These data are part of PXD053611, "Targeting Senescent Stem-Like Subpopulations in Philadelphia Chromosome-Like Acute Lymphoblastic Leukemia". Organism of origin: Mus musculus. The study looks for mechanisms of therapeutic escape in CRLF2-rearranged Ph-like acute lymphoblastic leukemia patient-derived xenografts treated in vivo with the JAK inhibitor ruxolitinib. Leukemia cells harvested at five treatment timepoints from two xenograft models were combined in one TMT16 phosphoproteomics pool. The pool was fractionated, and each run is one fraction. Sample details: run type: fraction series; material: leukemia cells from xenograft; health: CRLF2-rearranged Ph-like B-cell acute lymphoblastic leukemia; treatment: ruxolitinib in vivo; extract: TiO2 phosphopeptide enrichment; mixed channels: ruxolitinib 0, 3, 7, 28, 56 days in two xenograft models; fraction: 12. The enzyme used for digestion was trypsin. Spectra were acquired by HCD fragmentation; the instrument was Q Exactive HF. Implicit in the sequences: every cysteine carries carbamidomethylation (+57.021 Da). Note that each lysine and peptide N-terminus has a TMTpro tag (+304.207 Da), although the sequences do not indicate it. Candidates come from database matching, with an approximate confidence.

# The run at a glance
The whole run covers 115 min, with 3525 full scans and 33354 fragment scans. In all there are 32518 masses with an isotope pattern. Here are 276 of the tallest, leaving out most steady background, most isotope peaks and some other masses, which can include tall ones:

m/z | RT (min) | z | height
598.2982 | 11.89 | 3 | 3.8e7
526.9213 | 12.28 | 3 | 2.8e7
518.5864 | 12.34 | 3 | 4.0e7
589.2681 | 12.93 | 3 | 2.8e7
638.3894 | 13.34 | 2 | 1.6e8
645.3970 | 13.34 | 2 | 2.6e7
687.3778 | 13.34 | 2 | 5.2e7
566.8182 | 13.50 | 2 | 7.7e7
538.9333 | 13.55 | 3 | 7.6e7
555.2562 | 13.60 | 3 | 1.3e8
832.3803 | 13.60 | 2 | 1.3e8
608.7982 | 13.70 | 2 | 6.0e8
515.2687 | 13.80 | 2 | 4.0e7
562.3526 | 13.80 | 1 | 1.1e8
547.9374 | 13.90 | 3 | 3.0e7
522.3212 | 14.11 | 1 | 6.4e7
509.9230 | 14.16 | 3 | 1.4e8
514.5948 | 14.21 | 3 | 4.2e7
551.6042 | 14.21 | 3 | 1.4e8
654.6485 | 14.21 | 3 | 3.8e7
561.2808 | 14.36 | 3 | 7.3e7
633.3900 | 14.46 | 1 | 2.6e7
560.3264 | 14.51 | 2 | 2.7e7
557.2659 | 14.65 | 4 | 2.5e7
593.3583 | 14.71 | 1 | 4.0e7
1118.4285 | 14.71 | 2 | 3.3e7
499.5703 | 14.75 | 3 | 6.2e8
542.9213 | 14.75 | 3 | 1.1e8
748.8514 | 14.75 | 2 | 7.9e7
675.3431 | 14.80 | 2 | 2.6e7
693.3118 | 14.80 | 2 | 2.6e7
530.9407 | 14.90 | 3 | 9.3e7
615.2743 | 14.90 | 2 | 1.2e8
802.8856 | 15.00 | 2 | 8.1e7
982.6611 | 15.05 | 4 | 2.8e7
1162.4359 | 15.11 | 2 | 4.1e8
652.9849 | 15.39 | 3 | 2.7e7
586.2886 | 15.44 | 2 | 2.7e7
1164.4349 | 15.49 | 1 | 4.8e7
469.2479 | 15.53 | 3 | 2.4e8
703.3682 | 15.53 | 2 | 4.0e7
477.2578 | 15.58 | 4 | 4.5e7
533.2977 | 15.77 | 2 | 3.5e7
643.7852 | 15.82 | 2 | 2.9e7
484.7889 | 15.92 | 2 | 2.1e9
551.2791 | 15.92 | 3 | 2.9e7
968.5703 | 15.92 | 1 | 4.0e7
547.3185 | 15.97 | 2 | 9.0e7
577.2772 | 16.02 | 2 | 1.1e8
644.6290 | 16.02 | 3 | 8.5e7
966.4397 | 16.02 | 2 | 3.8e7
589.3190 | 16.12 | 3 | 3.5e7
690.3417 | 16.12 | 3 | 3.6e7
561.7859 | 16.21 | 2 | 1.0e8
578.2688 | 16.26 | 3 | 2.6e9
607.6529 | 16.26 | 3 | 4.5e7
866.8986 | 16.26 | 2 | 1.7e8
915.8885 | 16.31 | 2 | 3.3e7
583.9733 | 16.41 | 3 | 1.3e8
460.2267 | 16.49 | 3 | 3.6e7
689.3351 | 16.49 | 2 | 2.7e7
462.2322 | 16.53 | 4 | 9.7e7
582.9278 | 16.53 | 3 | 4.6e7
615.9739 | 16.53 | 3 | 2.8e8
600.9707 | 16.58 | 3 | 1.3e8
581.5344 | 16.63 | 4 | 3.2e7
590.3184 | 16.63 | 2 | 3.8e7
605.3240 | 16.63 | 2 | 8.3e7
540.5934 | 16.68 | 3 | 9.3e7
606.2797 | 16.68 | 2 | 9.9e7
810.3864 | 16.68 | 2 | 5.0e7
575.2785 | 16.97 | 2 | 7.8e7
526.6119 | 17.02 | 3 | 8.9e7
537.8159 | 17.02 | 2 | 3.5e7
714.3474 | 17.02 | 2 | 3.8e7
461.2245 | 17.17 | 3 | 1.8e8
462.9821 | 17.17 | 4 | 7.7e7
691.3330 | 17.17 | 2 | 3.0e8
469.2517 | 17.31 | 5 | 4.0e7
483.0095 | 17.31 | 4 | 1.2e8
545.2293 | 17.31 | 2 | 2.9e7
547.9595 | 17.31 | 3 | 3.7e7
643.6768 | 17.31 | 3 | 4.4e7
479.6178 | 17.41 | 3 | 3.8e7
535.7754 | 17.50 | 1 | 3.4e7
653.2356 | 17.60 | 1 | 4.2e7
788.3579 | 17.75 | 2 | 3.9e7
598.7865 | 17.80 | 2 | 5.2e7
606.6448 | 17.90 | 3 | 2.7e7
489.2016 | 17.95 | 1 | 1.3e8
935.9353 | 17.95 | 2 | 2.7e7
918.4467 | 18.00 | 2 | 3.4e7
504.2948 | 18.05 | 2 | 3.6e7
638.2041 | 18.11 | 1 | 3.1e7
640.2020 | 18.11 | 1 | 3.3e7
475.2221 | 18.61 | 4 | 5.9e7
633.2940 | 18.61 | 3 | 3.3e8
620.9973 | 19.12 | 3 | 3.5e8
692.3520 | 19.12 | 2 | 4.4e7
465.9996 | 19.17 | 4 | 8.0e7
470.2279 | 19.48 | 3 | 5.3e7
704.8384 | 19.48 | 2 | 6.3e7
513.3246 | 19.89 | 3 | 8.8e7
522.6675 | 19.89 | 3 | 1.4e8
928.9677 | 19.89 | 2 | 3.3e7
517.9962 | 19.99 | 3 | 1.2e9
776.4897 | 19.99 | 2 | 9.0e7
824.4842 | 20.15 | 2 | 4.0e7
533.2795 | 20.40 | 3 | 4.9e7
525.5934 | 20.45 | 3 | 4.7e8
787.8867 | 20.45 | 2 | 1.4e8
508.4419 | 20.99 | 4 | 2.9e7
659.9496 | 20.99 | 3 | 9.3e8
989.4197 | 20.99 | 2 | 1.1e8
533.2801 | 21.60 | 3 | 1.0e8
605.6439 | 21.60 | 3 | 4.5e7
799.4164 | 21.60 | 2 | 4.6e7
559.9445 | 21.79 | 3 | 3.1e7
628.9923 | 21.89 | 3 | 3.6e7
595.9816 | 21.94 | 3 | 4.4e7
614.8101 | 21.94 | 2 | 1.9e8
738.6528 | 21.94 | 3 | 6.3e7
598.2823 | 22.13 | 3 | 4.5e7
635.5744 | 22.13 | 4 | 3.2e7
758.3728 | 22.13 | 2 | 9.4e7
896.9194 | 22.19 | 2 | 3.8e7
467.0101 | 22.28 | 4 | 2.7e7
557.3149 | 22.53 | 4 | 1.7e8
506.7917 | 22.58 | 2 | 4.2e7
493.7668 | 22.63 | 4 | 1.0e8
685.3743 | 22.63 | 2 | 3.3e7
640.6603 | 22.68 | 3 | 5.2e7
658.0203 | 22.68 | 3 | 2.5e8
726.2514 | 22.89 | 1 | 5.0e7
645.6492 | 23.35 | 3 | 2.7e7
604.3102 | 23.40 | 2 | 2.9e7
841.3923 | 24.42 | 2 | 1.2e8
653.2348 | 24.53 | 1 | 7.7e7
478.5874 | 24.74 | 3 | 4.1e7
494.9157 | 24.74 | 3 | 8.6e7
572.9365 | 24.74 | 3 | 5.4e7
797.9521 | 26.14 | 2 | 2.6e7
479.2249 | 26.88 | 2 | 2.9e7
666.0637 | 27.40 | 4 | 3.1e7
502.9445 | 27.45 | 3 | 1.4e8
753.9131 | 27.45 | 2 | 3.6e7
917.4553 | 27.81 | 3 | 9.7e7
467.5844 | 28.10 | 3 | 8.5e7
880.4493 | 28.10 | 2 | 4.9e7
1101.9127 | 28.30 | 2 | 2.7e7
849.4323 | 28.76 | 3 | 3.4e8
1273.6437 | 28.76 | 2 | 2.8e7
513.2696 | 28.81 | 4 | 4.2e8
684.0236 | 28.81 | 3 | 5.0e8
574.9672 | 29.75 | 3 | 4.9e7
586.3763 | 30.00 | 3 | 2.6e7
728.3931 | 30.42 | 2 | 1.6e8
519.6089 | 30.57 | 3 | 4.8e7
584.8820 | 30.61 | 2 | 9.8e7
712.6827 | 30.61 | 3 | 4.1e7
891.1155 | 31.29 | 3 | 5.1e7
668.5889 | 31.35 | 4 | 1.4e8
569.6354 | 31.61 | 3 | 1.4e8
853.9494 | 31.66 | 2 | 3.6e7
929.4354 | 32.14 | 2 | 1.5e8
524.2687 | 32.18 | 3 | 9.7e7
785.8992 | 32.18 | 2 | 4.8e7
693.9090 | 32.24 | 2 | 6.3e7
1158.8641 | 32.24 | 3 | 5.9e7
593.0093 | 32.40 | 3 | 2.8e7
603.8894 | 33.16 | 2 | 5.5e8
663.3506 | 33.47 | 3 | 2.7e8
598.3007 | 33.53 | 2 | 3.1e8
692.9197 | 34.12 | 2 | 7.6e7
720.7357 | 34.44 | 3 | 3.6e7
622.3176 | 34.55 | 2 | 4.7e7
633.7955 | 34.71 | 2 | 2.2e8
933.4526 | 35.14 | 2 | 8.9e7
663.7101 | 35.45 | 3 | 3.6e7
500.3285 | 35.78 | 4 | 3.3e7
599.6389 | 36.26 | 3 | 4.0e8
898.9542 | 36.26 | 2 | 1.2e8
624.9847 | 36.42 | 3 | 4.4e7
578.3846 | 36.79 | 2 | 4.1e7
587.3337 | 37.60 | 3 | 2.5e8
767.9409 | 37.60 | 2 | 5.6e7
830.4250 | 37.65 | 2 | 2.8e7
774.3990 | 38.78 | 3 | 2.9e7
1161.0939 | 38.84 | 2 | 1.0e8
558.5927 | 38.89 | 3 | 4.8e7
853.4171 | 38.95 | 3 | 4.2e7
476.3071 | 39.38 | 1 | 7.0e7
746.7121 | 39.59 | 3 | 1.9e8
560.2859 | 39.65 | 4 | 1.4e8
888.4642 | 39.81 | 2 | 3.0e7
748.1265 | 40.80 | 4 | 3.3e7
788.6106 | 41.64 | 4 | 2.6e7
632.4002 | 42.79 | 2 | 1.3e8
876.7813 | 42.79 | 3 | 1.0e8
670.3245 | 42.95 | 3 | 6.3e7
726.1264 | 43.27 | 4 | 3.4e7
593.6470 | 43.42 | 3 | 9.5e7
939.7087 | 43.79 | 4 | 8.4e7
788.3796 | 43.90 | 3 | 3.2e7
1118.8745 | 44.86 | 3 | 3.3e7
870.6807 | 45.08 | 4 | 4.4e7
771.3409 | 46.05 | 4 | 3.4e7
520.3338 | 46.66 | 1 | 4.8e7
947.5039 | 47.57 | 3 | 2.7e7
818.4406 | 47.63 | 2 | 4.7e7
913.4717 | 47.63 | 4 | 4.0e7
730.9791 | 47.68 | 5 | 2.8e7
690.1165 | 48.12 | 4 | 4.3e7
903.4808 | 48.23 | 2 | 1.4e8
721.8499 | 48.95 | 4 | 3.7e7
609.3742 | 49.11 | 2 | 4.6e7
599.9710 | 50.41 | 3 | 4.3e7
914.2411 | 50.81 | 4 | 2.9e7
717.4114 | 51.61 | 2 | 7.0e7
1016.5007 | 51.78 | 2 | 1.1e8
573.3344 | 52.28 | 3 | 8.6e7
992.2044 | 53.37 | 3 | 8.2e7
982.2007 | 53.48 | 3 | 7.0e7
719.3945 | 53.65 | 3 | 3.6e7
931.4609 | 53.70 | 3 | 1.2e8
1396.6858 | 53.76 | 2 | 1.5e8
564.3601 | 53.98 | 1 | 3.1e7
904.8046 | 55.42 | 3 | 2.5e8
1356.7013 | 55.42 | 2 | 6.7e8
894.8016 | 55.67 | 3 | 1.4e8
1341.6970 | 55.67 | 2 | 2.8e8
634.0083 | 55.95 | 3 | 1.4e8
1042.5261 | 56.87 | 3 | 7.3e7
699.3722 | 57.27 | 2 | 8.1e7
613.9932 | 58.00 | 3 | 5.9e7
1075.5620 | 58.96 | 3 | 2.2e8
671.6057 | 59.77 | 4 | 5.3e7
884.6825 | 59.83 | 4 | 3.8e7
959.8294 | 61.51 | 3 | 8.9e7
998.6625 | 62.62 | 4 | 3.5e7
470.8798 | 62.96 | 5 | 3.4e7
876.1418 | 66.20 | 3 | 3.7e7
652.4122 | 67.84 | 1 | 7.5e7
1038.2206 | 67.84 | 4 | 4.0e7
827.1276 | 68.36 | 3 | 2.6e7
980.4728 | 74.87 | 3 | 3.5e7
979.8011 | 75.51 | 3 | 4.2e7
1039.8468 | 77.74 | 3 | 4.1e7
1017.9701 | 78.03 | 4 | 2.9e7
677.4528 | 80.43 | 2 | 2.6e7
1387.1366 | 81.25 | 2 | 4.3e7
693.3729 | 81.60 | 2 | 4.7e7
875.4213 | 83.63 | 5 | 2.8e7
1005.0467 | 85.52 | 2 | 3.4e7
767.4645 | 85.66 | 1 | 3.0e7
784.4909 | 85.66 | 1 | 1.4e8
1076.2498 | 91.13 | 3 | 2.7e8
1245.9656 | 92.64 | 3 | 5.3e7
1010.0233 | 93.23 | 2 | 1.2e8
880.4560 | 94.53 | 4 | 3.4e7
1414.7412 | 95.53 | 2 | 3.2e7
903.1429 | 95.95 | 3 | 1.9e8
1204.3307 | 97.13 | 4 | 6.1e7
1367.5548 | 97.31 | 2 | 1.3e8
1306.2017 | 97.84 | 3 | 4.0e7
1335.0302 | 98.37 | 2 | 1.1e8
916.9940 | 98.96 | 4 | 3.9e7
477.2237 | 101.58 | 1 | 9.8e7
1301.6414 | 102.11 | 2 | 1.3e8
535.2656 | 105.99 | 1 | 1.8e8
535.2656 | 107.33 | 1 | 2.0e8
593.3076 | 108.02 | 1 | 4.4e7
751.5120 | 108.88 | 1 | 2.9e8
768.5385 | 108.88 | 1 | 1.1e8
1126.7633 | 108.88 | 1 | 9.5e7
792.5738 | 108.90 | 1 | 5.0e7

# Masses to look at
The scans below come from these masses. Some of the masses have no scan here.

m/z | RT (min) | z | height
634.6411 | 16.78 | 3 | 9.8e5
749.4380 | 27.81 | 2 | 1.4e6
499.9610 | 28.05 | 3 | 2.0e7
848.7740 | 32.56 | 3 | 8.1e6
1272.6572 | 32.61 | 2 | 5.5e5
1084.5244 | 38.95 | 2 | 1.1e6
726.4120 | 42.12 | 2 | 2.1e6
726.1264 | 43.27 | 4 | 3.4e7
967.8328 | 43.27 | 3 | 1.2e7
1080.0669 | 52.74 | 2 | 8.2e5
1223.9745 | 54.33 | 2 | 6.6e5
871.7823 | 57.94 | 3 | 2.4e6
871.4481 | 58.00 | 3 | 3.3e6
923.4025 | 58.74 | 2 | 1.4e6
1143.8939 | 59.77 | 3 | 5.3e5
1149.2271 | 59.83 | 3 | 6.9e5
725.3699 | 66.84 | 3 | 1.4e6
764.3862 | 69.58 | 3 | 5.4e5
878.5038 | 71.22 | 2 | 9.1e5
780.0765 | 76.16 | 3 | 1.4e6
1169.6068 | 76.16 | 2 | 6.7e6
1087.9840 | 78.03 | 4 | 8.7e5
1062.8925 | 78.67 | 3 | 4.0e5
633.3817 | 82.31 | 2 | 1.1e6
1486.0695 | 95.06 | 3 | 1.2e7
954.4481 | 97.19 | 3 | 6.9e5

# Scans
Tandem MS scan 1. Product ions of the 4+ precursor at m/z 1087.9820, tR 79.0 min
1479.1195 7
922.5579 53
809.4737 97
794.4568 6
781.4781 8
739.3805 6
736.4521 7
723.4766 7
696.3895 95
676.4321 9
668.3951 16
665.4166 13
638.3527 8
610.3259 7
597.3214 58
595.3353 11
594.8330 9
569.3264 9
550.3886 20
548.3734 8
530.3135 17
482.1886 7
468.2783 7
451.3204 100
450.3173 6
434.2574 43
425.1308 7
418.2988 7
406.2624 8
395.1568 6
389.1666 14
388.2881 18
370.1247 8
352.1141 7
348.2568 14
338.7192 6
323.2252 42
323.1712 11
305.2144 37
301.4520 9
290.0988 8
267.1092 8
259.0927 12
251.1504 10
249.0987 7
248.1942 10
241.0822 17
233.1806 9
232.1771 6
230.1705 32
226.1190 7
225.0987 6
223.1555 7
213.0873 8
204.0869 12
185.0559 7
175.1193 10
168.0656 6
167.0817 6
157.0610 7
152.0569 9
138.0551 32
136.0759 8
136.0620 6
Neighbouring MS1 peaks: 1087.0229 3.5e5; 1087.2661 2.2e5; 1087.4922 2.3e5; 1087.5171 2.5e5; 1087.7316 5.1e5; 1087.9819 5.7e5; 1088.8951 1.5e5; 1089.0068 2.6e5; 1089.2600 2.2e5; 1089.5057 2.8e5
Peptide call: EYVLLHESSDTSELDRKEDEDDEEEEMVS(ph)DS as its M+1 isotope [low, 55%]; or EYVLLHESSDTS(ph)ELDRKEDEDDEEEEMVSDS as its M+1 isotope [very low, 15%]; or EYVLLHESSDT(ph)SELDRKEDEDDEEEEMVSDS as its M+1 isotope [very low, 10%]; or something unlisted [very low, 20%]
The site of the modification is ambiguous.
Marked peaks, assuming the first: 434.2574 (b1), 597.3214 (b2), 696.3895 (b3), 809.4737 (b4), 922.5579 (b5), 530.3135 (b6++), 594.8330 (b7++), 638.3527 (b8++), 739.3805 (b10++), 290.0988 (y3-H3PO4), 389.1666 (y4-H3PO4), 406.2624 (a1), 569.3264 (a2), 668.3951 (a3), 781.4781 (a4), 223.1555 (int(LH-CO)), 241.0822 (int(EE-H2O)), 249.0987 (int(HE-H2O)), 251.1504 (int(LH)), 259.0927 (int(EE)), 267.1092 (int(HE)), 136.0759 (immonium Y), 305.2144 (whole tag), 595.3353 (b7++ iso1)

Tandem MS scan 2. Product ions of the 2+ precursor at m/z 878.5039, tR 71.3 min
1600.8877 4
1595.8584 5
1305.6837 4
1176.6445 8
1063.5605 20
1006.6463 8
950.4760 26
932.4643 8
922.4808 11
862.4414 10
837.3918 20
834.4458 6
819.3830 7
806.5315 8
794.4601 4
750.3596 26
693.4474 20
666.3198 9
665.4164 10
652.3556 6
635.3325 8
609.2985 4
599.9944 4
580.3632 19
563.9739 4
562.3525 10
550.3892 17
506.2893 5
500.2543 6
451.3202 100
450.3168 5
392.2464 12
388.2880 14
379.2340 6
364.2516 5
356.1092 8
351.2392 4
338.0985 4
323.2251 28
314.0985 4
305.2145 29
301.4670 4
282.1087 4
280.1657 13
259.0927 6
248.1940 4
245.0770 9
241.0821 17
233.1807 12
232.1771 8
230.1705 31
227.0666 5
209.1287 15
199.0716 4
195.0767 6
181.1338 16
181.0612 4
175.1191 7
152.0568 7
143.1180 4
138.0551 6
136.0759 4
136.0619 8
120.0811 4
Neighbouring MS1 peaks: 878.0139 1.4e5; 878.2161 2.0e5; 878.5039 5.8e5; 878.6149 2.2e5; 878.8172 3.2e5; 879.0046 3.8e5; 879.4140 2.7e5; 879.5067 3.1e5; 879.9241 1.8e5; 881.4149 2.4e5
Peptide call: SNEDSLILEK [very high, 99%]
Marked peaks: 451.3202 (y1), 580.3632 (y2), 693.4474 (y3), 806.5315 (y4), 1006.6463 (y6), 392.2464 (b1), 506.2893 (b2), 635.3325 (b3), 750.3596 (b4), 837.3918 (b5), 950.4760 (b6), 1063.5605 (b7), 1176.6445 (b8), 1305.6837 (b9), 562.3525 (y2-H2O), 819.3830 (b5-H2O), 932.4643 (b6-H2O), 364.2516 (a1), 922.4808 (a6), 227.0666 (int(ED-H2O)), 245.0770 (int(ED)), 305.2145 (whole tag)

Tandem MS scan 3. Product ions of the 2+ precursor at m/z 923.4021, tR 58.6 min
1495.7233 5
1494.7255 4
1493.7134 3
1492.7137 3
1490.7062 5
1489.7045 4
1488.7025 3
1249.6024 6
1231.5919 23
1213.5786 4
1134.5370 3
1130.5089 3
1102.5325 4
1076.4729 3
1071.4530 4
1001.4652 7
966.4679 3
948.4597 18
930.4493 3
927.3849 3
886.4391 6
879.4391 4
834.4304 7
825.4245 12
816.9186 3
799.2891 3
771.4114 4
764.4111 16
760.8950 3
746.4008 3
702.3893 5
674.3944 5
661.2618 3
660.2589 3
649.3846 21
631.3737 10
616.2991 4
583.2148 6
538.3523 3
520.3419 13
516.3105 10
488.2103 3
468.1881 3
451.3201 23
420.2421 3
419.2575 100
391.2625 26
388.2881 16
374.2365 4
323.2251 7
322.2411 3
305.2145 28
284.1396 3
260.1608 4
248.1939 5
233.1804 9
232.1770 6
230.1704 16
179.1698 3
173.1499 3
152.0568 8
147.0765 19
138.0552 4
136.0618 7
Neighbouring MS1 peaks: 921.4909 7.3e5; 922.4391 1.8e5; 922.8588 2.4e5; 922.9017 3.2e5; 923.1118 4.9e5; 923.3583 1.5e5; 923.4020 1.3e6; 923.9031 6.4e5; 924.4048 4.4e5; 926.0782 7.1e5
Peptide call: NPWS(ph)DDES(ph)K [very high, 98%]
Marked peaks: 451.3201 (y1), 419.2575 (b1), 516.3105 (b2), 702.3893 (b3), 520.3419 (y2-H3PO4), 649.3846 (y3-H3PO4), 764.4111 (y4-H3PO4), 879.4391 (y5-H3PO4), 771.4114 (b4-H3PO4), 886.4391 (b5-H3PO4), 1001.4652 (b6-H3PO4), 1130.5089 (b7-H3PO4), 391.2625 (a1), 674.3944 (a3), 284.1396 (int(PW)), 305.2145 (whole tag)

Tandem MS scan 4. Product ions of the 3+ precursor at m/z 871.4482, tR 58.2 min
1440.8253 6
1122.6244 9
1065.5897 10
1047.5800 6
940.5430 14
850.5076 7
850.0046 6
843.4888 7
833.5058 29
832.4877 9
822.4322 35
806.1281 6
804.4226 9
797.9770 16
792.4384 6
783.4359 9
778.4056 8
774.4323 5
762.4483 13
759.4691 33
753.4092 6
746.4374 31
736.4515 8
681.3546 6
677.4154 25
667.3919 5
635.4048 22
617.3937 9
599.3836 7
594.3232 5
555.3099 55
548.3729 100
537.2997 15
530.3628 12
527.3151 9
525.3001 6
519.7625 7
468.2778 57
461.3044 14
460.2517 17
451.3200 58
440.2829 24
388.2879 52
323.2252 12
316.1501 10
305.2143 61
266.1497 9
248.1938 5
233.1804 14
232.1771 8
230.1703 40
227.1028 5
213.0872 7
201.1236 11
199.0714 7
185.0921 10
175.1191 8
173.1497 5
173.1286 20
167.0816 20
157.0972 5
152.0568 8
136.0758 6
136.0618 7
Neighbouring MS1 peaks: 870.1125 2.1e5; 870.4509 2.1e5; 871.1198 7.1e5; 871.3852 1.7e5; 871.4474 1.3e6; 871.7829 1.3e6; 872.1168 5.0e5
Peptide call: YSPTS(ph)PKYS(ph)PTSPK [very high, 98%]
Marked peaks: 451.3200 (y1), 548.3729 (y2), 635.4048 (y3), 736.4515 (y4), 833.5058 (y5), 468.2778 (b1), 555.3099 (b2), 753.4092 (b4), 530.3628 (y2-H2O), 617.3937 (y3-H2O), 1065.5897 (y7-H3PO4), 797.9770 (y9-H3PO4++), 537.2997 (b2-H2O), 822.4322 (b5-H3PO4), 440.2829 (a1), 527.3151 (a2), 157.0972 (int(SP-CO)), 167.0816 (int(SP-H2O)), 185.0921 (int(SP)), 136.0758 (immonium Y), 305.2143 (whole tag)

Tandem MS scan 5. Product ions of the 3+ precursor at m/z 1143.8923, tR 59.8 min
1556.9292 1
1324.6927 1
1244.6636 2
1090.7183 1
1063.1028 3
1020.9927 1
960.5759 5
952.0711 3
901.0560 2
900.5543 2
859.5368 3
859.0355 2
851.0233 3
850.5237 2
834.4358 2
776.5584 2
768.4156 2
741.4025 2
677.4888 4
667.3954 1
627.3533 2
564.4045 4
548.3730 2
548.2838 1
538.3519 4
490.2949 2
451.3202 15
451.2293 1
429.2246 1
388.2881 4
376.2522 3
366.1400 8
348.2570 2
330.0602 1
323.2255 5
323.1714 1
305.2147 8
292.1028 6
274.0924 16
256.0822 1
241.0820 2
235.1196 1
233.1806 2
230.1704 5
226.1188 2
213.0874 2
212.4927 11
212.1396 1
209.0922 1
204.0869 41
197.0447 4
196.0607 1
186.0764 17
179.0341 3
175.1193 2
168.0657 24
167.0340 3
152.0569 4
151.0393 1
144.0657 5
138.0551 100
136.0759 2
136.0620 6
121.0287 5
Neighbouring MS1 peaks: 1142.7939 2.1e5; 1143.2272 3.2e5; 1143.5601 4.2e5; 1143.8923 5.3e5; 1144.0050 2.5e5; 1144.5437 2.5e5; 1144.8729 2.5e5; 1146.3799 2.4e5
Peptide call: AN(HexNAc3Hex5NeuAc1)HSGAVVLLK as its M+2 isotope [high, 90%]
Marked peaks: 451.3202 (y1), 564.4045 (y2), 677.4888 (y3), 776.5584 (y4), 1090.7183 (y8), 376.2522 (b1), 490.2949 (b2), 627.3533 (b3), 348.2570 (a1), 138.0551 (ox HexNAc fragment), 144.0657 (ox HexNAc fragment), 168.0657 (ox HexNAc-2H2O), 186.0764 (ox HexNAc-H2O), 204.0869 (ox HexNAc), 274.0924 (ox NeuAc-H2O), 292.1028 (ox NeuAc), 366.1400 (ox HexHexNAc), 859.0355 (Y0++), 960.5759 (Y1++), 305.2147 (whole tag), 859.5368 (Y0++ iso1)

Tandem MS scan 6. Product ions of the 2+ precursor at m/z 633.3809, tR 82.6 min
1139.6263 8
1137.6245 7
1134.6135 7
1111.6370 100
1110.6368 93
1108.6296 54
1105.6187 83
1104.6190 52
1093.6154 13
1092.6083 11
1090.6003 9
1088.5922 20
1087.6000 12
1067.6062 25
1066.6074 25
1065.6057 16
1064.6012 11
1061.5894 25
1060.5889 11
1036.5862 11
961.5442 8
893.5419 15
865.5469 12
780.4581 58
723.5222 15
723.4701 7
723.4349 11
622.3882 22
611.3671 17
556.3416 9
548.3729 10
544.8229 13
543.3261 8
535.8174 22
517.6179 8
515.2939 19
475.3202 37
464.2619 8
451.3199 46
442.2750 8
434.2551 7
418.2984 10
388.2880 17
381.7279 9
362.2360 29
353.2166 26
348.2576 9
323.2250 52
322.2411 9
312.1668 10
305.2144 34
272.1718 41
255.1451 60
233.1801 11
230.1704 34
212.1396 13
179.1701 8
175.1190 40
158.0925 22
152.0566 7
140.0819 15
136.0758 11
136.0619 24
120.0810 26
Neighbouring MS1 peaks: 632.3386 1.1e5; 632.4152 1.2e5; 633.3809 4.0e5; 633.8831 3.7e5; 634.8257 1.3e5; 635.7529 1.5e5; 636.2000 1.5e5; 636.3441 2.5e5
Peptide call: GLFTGLTPR [very high, 99%]
Marked peaks: 175.1190 (y1), 272.1718 (y2), 543.3261 (y5), 362.2360 (b1), 475.3202 (b2), 622.3882 (b3), 723.4349 (b4), 780.4581 (b5), 893.5419 (b6), 158.0925 (y1-NH3), 255.1451 (y2-NH3), 865.5469 (a6), 120.0810 (immonium F), 305.2144 (whole tag)

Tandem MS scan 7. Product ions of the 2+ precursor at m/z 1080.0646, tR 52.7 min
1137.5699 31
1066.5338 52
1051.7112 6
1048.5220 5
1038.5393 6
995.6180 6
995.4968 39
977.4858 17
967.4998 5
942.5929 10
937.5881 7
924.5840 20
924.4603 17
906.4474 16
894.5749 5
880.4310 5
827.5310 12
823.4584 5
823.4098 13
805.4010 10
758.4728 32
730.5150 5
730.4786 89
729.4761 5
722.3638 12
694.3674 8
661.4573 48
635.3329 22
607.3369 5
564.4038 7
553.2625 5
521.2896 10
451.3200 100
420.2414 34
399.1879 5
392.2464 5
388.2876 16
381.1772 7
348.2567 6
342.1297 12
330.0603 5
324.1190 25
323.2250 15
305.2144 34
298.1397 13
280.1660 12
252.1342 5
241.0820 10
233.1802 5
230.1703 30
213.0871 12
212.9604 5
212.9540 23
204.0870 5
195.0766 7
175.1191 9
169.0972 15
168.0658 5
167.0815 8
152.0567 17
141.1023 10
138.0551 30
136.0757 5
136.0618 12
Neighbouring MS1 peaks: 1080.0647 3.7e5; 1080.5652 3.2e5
Peptide call: DTNSTTAAAPPS(ph)PLK [very high, 99%]
Marked peaks: 451.3200 (y1), 564.4038 (y2), 661.4573 (y3), 420.2414 (b1), 521.2896 (b2), 635.3329 (b3), 722.3638 (b4), 823.4098 (b5), 924.4603 (b6), 995.4968 (b7), 1066.5338 (b8), 1137.5699 (b9), 730.4786 (y4-H3PO4), 827.5310 (y5-H3PO4), 924.5840 (y6-H3PO4), 995.6180 (y7-H3PO4), 805.4010 (b5-H2O), 906.4474 (b6-H2O), 977.4858 (b7-H2O), 1048.5220 (b8-H2O), 392.2464 (a1), 607.3369 (a3), 694.3674 (a4), 967.4998 (a7), 1038.5393 (a8), 141.1023 (int(AP-CO)), 169.0972 (int(AP)), 305.2144 (whole tag)

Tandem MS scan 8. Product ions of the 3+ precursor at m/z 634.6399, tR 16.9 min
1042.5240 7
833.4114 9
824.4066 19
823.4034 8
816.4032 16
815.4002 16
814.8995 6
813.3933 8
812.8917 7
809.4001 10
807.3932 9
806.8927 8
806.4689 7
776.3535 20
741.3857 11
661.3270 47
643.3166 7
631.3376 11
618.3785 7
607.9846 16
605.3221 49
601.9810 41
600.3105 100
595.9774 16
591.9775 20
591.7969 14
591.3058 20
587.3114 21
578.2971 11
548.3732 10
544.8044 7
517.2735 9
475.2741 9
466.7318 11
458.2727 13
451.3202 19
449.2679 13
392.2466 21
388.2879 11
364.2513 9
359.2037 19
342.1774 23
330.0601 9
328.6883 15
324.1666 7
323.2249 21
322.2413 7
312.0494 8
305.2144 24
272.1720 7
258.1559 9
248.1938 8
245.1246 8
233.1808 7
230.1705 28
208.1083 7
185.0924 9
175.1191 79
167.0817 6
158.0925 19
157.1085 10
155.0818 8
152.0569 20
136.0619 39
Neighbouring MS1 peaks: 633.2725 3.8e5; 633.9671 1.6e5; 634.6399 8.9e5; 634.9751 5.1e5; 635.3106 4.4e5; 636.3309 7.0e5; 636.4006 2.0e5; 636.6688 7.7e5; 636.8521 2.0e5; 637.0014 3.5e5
Peptide call: SGSS(ph)PGLRDGSGTPSR [high, 85%]; or SGS(ph)SPGLRDGSGTPSR [very low, 10%]
The site of the modification is ambiguous.
Marked peaks, assuming the first: 175.1191 (y1), 359.2037 (y3), 517.2735 (y5), 661.3270 (y7), 776.3535 (y8), 466.7318 (y9++), 600.3105 (y12++), 392.2466 (b1), 449.2679 (b2), 157.1085 (y1-H2O), 158.0925 (y1-NH3), 245.1246 (y2-NH3), 342.1774 (y3-NH3), 643.3166 (y7-H2O), 591.3058 (y12-H2O++), 591.7969 (y12-NH3++), 605.3221 (b4-H3PO4), 364.2513 (a1), 601.9810 (precursor-H3PO4+++), 155.0818 (int(PG)), 167.0817 (int(PS-H2O)), 185.0924 (int(PS)), 305.2144 (whole tag)

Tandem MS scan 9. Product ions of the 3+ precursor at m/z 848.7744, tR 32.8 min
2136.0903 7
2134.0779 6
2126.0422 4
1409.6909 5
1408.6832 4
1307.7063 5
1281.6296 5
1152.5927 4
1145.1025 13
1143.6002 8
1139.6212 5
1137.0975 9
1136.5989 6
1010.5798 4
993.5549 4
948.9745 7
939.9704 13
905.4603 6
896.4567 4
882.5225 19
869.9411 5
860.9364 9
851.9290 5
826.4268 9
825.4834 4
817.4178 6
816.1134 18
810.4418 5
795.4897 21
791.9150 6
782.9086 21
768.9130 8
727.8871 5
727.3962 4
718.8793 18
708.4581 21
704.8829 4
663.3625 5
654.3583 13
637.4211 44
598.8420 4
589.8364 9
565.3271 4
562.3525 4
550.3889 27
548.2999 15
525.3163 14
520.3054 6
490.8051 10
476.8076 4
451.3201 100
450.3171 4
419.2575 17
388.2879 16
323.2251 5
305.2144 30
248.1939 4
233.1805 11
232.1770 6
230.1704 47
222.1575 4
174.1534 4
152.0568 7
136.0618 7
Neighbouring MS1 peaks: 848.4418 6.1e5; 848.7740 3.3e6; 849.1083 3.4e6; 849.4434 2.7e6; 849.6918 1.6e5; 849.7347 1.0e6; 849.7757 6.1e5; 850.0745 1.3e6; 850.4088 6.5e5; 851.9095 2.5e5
Peptide call: NEKS(ph)EEEQSSASVK [very high, 99%]
Marked peaks: 451.3201 (y1), 550.3889 (y2), 637.4211 (y3), 708.4581 (y4), 795.4897 (y5), 882.5225 (y6), 1010.5798 (y7), 1139.6212 (y8), 2126.0422 (y13), 419.2575 (b1), 548.2999 (b2), 490.8051 (b3++), 993.5549 (y7-NH3), 525.3163 (b4-H3PO4++), 589.8364 (b5-H3PO4++), 1307.7063 (b6-H3PO4), 654.3583 (b6-H3PO4++), 718.8793 (b7-H3PO4++), 782.9086 (b8-H3PO4++), 826.4268 (b9-H3PO4++), 869.9411 (b10-H3PO4++), 905.4603 (b11-H3PO4++), 948.9745 (b12-H3PO4++), 520.3054 (a2), 816.1134 (precursor-H3PO4+++), 562.3525 (int(EK)), 305.2144 (whole tag)

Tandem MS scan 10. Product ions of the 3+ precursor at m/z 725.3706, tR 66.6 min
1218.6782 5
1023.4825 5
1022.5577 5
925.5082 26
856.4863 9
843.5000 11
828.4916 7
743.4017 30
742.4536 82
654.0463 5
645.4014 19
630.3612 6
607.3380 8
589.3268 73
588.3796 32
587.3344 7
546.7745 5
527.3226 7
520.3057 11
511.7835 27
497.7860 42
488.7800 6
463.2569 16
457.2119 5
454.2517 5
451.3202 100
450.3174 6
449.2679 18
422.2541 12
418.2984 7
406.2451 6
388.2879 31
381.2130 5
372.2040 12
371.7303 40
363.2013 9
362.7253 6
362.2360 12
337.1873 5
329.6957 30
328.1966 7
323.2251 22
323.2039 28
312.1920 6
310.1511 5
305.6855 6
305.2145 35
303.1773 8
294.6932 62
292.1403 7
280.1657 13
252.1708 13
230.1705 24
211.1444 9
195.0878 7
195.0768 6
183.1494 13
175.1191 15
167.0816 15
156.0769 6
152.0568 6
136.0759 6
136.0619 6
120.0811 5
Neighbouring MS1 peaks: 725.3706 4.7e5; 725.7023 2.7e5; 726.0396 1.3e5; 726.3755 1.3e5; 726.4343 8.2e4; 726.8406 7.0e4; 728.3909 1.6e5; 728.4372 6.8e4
Peptide call: GSAS(ph)PGLS(ph)PLTPGHK [very high, 99%]
Marked peaks: 451.3202 (y1), 588.3796 (y2), 294.6932 (y2++), 645.4014 (y3), 323.2039 (y3++), 742.4536 (y4), 371.7303 (y4++), 843.5000 (y5), 422.2541 (y5++), 527.3226 (y7++), 362.2360 (b1), 449.2679 (b2), 520.3057 (b3), 589.3268 (b4-H3PO4), 743.4017 (b6-H3PO4), 856.4863 (b7-H3PO4), 1023.4825 (b8-H3PO4), 183.1494 (int(PL-CO)), 195.0878 (int(GH)), 211.1444 (int(PL)), 292.1403 (int(PGH)), 312.1920 (int(PLT)), 305.2145 (whole tag)

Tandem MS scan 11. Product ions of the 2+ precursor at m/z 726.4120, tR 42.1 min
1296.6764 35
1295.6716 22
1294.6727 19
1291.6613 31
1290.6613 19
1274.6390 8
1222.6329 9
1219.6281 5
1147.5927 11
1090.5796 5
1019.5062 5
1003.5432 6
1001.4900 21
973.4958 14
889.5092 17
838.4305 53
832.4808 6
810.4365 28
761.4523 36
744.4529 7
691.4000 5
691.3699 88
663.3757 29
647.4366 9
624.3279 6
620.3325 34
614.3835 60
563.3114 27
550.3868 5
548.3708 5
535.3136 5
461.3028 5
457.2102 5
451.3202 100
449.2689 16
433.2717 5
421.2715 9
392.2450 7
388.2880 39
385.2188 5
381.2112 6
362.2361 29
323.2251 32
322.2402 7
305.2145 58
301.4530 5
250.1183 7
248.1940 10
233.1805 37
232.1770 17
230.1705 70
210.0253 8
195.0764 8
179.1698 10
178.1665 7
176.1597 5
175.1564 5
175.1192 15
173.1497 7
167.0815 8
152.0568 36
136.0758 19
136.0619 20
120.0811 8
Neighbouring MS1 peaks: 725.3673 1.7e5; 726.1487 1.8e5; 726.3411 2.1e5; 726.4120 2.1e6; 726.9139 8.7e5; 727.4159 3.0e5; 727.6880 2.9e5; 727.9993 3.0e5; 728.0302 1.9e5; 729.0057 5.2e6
Peptide call: GSNGAFYK [very high, 99%]
Marked peaks: 451.3202 (y1), 614.3835 (y2), 761.4523 (y3), 889.5092 (y5), 1090.5796 (y7), 362.2361 (b1), 449.2689 (b2), 563.3114 (b3), 620.3325 (b4), 691.3699 (b5), 838.4305 (b6), 421.2715 (a2), 535.3136 (a3), 663.3757 (a5), 120.0811 (immonium F), 136.0758 (immonium Y), 305.2145 (whole tag)

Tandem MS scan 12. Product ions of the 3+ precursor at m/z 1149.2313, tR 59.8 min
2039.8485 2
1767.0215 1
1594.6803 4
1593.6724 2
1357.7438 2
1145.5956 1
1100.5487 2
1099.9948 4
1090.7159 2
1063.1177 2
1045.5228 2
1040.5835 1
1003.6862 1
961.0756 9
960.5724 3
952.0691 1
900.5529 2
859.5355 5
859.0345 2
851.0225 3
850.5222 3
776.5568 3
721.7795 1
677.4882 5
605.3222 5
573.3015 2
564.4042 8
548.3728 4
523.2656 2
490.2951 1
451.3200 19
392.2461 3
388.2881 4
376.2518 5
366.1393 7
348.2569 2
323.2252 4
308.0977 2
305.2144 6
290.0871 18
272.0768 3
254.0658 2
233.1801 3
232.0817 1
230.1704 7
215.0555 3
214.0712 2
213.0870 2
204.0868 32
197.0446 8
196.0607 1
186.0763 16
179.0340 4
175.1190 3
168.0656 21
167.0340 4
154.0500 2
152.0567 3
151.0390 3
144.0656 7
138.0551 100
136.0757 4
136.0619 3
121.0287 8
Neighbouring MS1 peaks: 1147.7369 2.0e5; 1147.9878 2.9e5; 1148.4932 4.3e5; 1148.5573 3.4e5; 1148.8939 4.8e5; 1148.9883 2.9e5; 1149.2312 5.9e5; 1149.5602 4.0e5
Peptide call: AN(HexNAc3Hex5NeuGc1)HSGAVVLLK as its M+2 isotope [high, 90%]
Marked peaks: 451.3200 (y1), 564.4042 (y2), 677.4882 (y3), 776.5568 (y4), 1003.6862 (y7), 1090.7159 (y8), 376.2518 (b1), 490.2951 (b2), 1040.5835 (b8), 348.2569 (a1), 138.0551 (ox HexNAc fragment), 144.0656 (ox HexNAc fragment), 168.0656 (ox HexNAc-2H2O), 186.0763 (ox HexNAc-H2O), 204.0868 (ox HexNAc), 290.0871 (ox NeuGc-H2O), 308.0977 (ox NeuGc), 366.1393 (ox HexHexNAc), 859.0345 (Y0++), 960.5724 (Y1++), 305.2144 (whole tag), 859.5355 (Y0++ iso1), 961.0756 (Y1++ iso1)

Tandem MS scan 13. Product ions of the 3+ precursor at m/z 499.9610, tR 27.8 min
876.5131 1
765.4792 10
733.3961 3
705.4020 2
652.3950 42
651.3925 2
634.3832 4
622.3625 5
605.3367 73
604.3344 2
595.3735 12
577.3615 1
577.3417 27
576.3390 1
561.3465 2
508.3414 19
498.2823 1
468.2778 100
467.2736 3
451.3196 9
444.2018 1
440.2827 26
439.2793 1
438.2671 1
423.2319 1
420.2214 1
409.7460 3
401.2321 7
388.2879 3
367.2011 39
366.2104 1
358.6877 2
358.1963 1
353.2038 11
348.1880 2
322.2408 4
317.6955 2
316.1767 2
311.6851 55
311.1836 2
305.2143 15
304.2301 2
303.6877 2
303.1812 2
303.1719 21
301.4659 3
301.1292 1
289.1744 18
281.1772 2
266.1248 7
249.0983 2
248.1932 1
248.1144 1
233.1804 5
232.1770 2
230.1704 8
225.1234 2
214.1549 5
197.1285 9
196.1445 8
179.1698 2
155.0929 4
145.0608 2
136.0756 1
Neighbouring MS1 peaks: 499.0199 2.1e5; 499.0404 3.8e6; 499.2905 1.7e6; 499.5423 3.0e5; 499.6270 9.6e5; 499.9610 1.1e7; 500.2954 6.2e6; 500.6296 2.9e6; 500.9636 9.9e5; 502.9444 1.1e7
Peptide call: YHQIGSGK [very high, 99%]
Marked peaks: 451.3196 (y1), 508.3414 (y2), 595.3735 (y3), 652.3950 (y4), 765.4792 (y5), 468.2778 (b1), 605.3367 (b2), 303.1719 (b2++), 733.3961 (b3), 367.2011 (b3++), 577.3615 (y3-H2O), 634.3832 (y4-H2O), 317.6955 (y4-H2O++), 876.5131 (y6-NH3), 438.2671 (y6-H2O++), 358.1963 (b3-H2O++), 358.6877 (b3-NH3++), 440.2827 (a1), 577.3417 (a2), 705.4020 (a3), 145.0608 (int(GS)), 266.1248 (int(HQ)), 136.0756 (immonium Y), 305.2143 (whole tag)

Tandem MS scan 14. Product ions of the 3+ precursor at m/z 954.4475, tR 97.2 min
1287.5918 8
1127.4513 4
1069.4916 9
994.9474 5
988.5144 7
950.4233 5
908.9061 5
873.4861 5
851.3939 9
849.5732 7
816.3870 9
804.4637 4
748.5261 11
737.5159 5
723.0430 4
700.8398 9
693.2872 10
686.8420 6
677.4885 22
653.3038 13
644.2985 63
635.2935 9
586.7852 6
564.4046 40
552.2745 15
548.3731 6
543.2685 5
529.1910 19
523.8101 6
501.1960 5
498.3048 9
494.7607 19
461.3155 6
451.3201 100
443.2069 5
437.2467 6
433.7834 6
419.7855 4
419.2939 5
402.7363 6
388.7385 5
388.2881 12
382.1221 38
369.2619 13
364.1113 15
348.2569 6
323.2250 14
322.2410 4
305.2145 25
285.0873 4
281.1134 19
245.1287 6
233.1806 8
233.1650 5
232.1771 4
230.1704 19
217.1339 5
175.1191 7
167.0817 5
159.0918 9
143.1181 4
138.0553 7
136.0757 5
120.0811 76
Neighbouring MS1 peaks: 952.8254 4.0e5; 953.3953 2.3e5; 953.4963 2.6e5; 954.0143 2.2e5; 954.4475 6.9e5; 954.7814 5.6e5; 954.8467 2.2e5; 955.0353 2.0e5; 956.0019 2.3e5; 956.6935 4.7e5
Peptide call: RGTGQS(ph)DDS(ph)DIWDDTALIK [high, 90%]; or RGTGQS(ph)DDSDIWDDT(ph)ALIK [very low, 5%]
The site of the modification is ambiguous.
Marked peaks, assuming the first: 451.3201 (y1), 564.4046 (y2), 677.4885 (y3), 748.5261 (y4), 849.5732 (y5), 461.3155 (b1), 804.4637 (b5), 402.7363 (b5++), 873.4861 (b6-H3PO4), 437.2467 (b6-H3PO4++), 988.5144 (b7-H3PO4), 494.7607 (b7-H3PO4++), 552.2745 (b8-H3PO4++), 693.2872 (b10-H3PO4++), 159.0918 (immonium W), 305.2145 (whole tag)

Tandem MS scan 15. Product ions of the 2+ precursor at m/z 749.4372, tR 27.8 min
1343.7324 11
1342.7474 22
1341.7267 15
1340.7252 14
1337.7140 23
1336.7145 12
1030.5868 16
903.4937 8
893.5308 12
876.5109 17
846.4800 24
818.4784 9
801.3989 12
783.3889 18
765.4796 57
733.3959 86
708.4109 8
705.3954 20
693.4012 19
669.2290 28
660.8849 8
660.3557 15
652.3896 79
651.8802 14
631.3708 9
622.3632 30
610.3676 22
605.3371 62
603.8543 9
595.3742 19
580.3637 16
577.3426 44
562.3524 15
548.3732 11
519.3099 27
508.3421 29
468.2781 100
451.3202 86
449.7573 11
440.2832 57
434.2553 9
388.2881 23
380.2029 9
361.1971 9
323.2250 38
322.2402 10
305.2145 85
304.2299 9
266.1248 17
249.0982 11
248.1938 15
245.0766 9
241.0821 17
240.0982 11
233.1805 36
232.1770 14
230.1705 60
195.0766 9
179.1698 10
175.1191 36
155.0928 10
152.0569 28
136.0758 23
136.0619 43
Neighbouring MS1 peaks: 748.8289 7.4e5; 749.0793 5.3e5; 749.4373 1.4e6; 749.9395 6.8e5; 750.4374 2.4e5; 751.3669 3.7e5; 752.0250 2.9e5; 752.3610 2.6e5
The same neutral mass as scan 13, in a different charge state and at about the same time. Recurring here: that scan's b1, b2, b3, y1, y2, y3, y4 and y5.
Peptide call: YHQIGSGK [very high, 99%]
Marked peaks: 451.3202 (y1), 508.3421 (y2), 595.3742 (y3), 652.3896 (y4), 765.4796 (y5), 893.5308 (y6), 468.2781 (b1), 605.3371 (b2), 733.3959 (b3), 846.4800 (b4), 903.4937 (b5), 876.5109 (y6-NH3), 440.2832 (a1), 577.3426 (a2), 705.3954 (a3), 266.1248 (int(HQ)), 136.0758 (immonium Y), 305.2145 (whole tag)

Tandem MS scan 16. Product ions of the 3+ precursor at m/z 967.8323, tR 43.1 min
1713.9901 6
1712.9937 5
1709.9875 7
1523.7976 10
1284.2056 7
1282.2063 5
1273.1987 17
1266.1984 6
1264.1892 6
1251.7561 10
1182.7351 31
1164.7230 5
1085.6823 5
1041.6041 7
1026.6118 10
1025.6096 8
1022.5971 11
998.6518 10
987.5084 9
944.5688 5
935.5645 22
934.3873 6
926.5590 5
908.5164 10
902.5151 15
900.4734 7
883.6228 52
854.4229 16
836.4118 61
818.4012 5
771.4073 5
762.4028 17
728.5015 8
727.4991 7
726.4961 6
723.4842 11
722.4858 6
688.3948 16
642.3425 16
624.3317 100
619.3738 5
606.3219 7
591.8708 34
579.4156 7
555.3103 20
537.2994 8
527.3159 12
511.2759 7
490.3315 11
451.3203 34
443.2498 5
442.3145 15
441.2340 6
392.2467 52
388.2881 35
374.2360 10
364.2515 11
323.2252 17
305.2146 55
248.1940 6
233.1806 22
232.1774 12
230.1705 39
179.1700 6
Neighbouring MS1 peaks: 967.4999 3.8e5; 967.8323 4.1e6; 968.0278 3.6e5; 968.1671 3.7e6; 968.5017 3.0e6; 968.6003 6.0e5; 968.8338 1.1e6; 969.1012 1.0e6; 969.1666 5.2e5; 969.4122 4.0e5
Peptide call: SYS(ph)PDGKES(ph)PSDKK [very high, 99%]
Marked peaks: 451.3203 (y1), 883.6228 (y2), 442.3145 (y2++), 998.6518 (y3), 1085.6823 (y4), 1182.7351 (y5), 591.8708 (y5++), 392.2467 (b1), 555.3103 (b2), 934.3873 (b5), 1164.7230 (y5-H2O), 1251.7561 (y6-H3PO4), 935.5645 (y9-H3PO4++), 1041.6041 (y11-H3PO4++), 537.2994 (b2-H2O), 624.3317 (b3-H3PO4), 836.4118 (b5-H3PO4), 364.2515 (a1), 527.3159 (a2), 490.3315 (int(GK)), 619.3738 (int(GKE)), 305.2146 (whole tag)

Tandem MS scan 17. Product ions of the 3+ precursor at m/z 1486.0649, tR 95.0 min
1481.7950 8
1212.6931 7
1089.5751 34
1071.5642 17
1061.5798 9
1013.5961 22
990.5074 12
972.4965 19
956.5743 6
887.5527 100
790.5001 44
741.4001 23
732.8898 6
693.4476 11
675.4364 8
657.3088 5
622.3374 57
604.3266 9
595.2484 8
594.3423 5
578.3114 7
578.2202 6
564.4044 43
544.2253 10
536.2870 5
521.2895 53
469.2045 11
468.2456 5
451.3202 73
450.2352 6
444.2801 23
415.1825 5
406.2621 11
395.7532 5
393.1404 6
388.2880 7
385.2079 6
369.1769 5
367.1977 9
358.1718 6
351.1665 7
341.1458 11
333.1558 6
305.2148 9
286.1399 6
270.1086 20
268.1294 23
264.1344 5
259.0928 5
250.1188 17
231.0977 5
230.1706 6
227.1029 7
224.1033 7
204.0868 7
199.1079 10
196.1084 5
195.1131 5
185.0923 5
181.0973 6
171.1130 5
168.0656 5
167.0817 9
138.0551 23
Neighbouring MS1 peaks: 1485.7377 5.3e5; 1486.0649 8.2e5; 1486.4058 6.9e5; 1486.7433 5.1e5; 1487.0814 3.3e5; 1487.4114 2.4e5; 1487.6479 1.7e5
Peptide call: TDTVPNPQPNS(ph)GTAPSTEEVQPEAPGEPPEEPPELK as its M+2 isotope [very low, 20%]; or TDTVPNPQPNSGTAPS(ph)TEEVQPEAPGEPPEEPPELK as its M+2 isotope [very low, 15%]; or TDTVPNPQPNSGT(ph)APSTEEVQPEAPGEPPEEPPELK as its M+2 isotope [very low, 10%]; or TDTVPNPQPNSGTAPST(ph)EEVQPEAPGEPPEEPPELK as its M+2 isotope [very low, 10%]; or something unlisted [low, 45%]
The site of the modification is ambiguous.
Marked peaks, assuming the first: 451.3202 (y1), 564.4044 (y2), 693.4476 (y3), 790.5001 (y4), 395.7532 (y4++), 887.5527 (y5), 444.2801 (y5++), 406.2621 (b1), 521.2895 (b2), 622.3374 (b3), 675.4364 (y3-H2O), 604.3266 (b3-H2O), 594.3423 (a3), 167.0817 (int(PS-H2O)), 185.0923 (int(PS)), 195.1131 (int(PP)), 199.1079 (int(PE-CO)), 227.1029 (int(PE)), 231.0977 (int(TE)), 259.0928 (int(EE)), 268.1294 (int(PST-H2O)), 286.1399 (int(PST)), 415.1825 (int(PSTE)), 544.2253 (int(PSTEE)), 305.2148 (whole tag)

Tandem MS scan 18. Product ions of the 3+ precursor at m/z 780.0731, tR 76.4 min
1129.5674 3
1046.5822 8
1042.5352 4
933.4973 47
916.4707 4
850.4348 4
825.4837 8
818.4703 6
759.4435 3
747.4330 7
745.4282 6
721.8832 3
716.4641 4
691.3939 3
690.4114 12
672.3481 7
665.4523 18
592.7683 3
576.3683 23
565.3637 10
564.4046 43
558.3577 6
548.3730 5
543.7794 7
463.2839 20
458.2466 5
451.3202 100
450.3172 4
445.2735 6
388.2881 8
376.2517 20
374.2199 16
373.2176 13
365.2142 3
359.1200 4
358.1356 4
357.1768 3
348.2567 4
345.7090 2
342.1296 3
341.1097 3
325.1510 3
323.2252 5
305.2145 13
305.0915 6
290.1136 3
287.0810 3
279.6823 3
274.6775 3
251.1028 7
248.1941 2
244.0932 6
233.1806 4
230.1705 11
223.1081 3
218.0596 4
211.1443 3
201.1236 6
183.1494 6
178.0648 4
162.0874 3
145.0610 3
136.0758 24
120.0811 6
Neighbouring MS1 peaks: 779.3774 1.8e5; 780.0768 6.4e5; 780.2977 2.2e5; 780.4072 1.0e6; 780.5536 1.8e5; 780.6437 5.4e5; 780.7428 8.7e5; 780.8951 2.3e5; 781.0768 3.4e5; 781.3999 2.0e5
Peptide call: ASLNGADIYSGCCTLK [very high, 99%]
Marked peaks: 451.3202 (y1), 564.4046 (y2), 665.4523 (y3), 825.4837 (y4), 1042.5352 (y6), 1129.5674 (y7), 376.2517 (b1), 463.2839 (b2), 576.3683 (b3), 690.4114 (b4), 747.4330 (b5), 818.4703 (b6), 933.4973 (b7), 1046.5822 (b8), 445.2735 (b2-H2O), 558.3577 (b3-H2O), 916.4707 (b7-NH3), 348.2567 (a1), 548.3730 (a3), 145.0610 (int(SG)), 201.1236 (int(SL)), 218.0596 (int(GC)), 223.1081 (int(YS-CO)), 244.0932 (int(GAD)), 251.1028 (int(YS)), 287.0810 (int(SGC-H2O)), 305.0915 (int(SGC)), 357.1768 (int(GADI)), 358.1356 (int(NGAD)), 136.0758 (immonium Y), 305.2145 (whole tag)

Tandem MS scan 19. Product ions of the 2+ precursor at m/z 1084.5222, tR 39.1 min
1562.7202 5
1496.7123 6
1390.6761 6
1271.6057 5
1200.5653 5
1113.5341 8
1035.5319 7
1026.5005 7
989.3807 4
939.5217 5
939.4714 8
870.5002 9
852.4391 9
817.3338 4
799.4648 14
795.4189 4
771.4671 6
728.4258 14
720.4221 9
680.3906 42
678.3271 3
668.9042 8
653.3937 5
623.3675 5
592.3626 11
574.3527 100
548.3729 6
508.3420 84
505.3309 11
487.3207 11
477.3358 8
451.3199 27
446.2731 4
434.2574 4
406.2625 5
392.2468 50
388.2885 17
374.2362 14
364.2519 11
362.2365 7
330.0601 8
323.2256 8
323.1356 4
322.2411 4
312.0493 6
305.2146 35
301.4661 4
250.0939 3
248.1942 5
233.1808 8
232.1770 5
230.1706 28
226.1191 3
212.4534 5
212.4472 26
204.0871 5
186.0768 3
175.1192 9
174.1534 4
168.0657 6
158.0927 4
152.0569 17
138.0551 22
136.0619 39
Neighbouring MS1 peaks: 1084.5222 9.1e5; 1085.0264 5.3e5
Peptide call: SLS(ph)PGAASSSSGDGDGK [very high, 99%]
Marked peaks: 451.3199 (y1), 508.3420 (y2), 623.3675 (y3), 680.3906 (y4), 795.4189 (y5), 852.4391 (y6), 939.4714 (y7), 1026.5005 (y8), 1113.5341 (y9), 1200.5653 (y10), 1271.6057 (y11), 1496.7123 (y14), 392.2468 (b1), 505.3309 (b2), 487.3207 (b2-H2O), 574.3527 (b3-H3PO4), 728.4258 (b5-H3PO4), 799.4648 (b6-H3PO4), 870.5002 (b7-H3PO4), 1390.6761 (b13-H3PO4), 1562.7202 (b15-H3PO4), 364.2519 (a1), 477.3358 (a2), 1035.5319 (precursor-H3PO4++), 226.1191 (int(PGA)), 305.2146 (whole tag)

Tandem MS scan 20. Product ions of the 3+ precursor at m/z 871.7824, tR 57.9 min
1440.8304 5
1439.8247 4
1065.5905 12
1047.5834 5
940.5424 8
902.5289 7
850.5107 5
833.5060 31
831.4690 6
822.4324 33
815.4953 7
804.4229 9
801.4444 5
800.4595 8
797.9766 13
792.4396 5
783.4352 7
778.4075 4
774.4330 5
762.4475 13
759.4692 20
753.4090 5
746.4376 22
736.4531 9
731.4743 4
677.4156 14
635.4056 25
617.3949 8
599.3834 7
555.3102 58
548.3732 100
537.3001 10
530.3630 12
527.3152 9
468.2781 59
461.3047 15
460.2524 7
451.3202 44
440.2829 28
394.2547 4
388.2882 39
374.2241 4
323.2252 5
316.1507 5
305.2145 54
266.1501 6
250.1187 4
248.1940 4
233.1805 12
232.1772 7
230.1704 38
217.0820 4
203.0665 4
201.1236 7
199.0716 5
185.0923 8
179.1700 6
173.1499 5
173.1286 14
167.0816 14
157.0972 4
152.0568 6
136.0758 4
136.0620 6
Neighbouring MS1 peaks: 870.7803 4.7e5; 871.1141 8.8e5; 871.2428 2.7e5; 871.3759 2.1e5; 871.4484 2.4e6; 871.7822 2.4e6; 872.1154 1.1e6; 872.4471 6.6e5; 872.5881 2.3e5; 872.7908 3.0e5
Peptide call: YSPTS(ph)PKYS(ph)PTSPK as its M+1 isotope [very high, 98%]
Marked peaks: 451.3202 (y1), 548.3732 (y2), 635.4056 (y3), 736.4531 (y4), 833.5060 (y5), 468.2781 (b1), 555.3102 (b2), 753.4090 (b4), 530.3630 (y2-H2O), 617.3949 (y3-H2O), 815.4953 (y5-H2O), 902.5289 (y6-H3PO4), 1065.5905 (y7-H3PO4), 797.9766 (y9-H3PO4++), 537.3001 (b2-H2O), 822.4324 (b5-H3PO4), 440.2829 (a1), 527.3152 (a2), 157.0972 (int(SP-CO)), 167.0816 (int(SP-H2O)), 185.0923 (int(SP)), 136.0758 (immonium Y), 305.2145 (whole tag)

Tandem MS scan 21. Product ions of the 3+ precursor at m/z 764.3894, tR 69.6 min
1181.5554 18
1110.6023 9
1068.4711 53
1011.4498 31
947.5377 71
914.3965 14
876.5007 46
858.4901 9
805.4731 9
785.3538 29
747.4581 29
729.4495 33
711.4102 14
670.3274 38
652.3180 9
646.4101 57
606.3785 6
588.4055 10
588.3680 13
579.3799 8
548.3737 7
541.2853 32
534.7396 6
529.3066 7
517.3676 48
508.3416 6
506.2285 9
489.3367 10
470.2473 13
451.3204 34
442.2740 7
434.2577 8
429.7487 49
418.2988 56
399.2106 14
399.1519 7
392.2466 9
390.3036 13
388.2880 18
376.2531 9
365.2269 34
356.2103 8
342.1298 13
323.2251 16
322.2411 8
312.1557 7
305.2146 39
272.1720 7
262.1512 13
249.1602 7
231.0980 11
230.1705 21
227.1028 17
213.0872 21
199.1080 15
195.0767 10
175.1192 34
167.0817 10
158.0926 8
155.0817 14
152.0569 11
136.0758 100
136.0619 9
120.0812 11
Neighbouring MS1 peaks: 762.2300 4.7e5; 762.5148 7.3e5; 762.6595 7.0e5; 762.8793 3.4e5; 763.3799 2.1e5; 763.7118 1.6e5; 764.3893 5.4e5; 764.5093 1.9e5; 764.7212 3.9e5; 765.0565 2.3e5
Peptide call: IVETEAYLGPEDEAAHSR [very high, 99%]
Marked peaks: 175.1192 (y1), 262.1512 (y2), 399.2106 (y3), 470.2473 (y4), 541.2853 (y5), 670.3274 (y6), 785.3538 (y7), 914.3965 (y8), 1011.4498 (y9), 506.2285 (y9++), 1068.4711 (y10), 534.7396 (y10++), 1181.5554 (y11), 418.2988 (b1), 517.3676 (b2), 646.4101 (b3), 747.4581 (b4), 876.5007 (b5), 947.5377 (b6), 1110.6023 (b7), 158.0926 (y1-NH3), 652.3180 (y6-H2O), 729.4495 (b4-H2O), 858.4901 (b5-H2O), 390.3036 (a1), 155.0817 (int(GP)), 199.1080 (int(PE-CO)), 213.0872 (int(ET-H2O)), 227.1028 (int(PE)), 231.0980 (int(ET)), 342.1298 (int(PED)), 399.1519 (int(GPED)), 136.0758 (immonium Y), 305.2146 (whole tag)

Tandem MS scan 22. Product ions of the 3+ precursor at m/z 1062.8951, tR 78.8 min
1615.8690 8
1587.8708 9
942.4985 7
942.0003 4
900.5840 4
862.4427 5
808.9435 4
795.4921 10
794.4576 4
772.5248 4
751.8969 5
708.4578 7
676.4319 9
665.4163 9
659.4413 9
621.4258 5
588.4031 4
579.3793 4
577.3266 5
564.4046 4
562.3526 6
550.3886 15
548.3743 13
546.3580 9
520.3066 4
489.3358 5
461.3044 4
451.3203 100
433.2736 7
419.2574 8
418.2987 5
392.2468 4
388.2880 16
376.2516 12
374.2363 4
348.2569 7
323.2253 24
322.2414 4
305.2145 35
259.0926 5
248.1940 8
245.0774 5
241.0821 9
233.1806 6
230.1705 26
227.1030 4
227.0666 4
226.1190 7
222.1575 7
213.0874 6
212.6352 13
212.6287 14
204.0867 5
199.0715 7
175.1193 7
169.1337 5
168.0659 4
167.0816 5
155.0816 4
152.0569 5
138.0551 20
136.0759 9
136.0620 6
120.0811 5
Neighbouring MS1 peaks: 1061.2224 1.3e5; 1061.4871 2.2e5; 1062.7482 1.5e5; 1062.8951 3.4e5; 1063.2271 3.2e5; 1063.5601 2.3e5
Peptide call: NTGVSSASRPSPGIPTS(ph)PSNLSSGLK [moderate, 70%]; or NTGVSSASRPSPGIPT(ph)SPSNLSSGLK [very low, 15%]; or something unlisted [very low, 15%]
The site of the modification is ambiguous.
Marked peaks, assuming the first: 451.3203 (y1), 564.4046 (y2), 621.4258 (y3), 708.4578 (y4), 795.4921 (y5), 419.2574 (b1), 520.3066 (b2), 577.3266 (b3), 751.8969 (b13++), 1615.8690 (b14), 942.0003 (b17-H3PO4++), 1587.8708 (a14), 305.2145 (whole tag), 942.4985 (b17-H3PO4++ iso1)

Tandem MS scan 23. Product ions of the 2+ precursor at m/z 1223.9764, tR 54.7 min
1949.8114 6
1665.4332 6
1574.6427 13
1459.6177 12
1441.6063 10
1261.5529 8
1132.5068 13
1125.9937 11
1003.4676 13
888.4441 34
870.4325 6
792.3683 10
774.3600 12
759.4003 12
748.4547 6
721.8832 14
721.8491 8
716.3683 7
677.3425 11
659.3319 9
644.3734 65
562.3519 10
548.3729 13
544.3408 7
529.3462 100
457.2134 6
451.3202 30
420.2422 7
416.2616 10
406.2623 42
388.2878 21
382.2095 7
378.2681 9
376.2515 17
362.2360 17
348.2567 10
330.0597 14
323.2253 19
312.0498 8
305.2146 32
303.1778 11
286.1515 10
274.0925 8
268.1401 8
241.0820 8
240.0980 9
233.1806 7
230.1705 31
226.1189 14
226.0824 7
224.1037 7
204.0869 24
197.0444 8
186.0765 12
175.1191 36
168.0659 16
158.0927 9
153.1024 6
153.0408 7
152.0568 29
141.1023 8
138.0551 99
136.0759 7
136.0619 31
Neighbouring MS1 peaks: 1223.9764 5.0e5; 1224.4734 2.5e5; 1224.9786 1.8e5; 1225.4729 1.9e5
Peptide call: TSS(ph)DDES(ph)EEDEDDLLQR [low, 60%]; or TS(ph)SDDES(ph)EEDEDDLLQR [very low, 35%]
The site of the modification is ambiguous.
Marked peaks, assuming the first: 175.1191 (y1), 303.1778 (y2), 416.2616 (y3), 529.3462 (y4), 644.3734 (y5), 759.4003 (y6), 888.4441 (y7), 1003.4676 (y8), 1132.5068 (y9), 1261.5529 (y10), 406.2623 (b1), 158.0927 (y1-NH3), 286.1515 (y2-NH3), 870.4325 (y7-H2O), 1459.6177 (y12-H3PO4), 1574.6427 (y13-H3PO4), 677.3425 (b4-H3PO4), 792.3683 (b5-H3PO4), 378.2681 (a1), 305.2146 (whole tag)

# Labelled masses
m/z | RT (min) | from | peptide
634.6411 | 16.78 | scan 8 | SGSS(ph)PGLRDGSGTPSR (site uncertain)
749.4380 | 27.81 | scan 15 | YHQIGSGK
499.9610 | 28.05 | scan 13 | YHQIGSGK
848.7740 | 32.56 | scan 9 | NEKS(ph)EEEQSSASVK
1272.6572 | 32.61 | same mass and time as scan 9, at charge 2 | NEKS(ph)EEEQSSASVK
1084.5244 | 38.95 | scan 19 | SLS(ph)PGAASSSSGDGDGK
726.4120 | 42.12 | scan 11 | GSNGAFYK
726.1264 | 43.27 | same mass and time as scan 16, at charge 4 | SYS(ph)PDGKES(ph)PSDKK
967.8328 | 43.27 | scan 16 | SYS(ph)PDGKES(ph)PSDKK
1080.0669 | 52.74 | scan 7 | DTNSTTAAAPPS(ph)PLK
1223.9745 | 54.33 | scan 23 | TSS(ph)DDES(ph)EEDEDDLLQR (site uncertain)
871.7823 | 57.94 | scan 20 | YSPTS(ph)PKYS(ph)PTSPK as its M+1 isotope
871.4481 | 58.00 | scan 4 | YSPTS(ph)PKYS(ph)PTSPK
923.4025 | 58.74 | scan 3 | NPWS(ph)DDES(ph)K
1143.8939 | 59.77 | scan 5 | AN(HexNAc3Hex5NeuAc1)HSGAVVLLK as its M+2 isotope
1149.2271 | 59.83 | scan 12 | AN(HexNAc3Hex5NeuGc1)HSGAVVLLK as its M+2 isotope
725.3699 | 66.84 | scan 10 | GSAS(ph)PGLS(ph)PLTPGHK
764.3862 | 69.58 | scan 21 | IVETEAYLGPEDEAAHSR
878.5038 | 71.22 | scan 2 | SNEDSLILEK
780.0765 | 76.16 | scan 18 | ASLNGADIYSGCCTLK
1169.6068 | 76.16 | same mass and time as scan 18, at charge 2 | ASLNGADIYSGCCTLK
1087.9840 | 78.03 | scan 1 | EYVLLHESSDTSELDRKEDEDDEEEEMVS(ph)DS as its M+1 isotope (uncertain)
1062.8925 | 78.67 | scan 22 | NTGVSSASRPSPGIPTS(ph)PSNLSSGLK (site uncertain)
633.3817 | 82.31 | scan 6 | GLFTGLTPR
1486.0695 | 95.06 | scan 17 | TDTVPNPQPNS(ph)GTAPSTEEVQPEAPGEPPEEPPELK as its M+2 isotope (only a guess)
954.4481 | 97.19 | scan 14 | RGTGQS(ph)DDS(ph)DIWDDTALIK (site uncertain)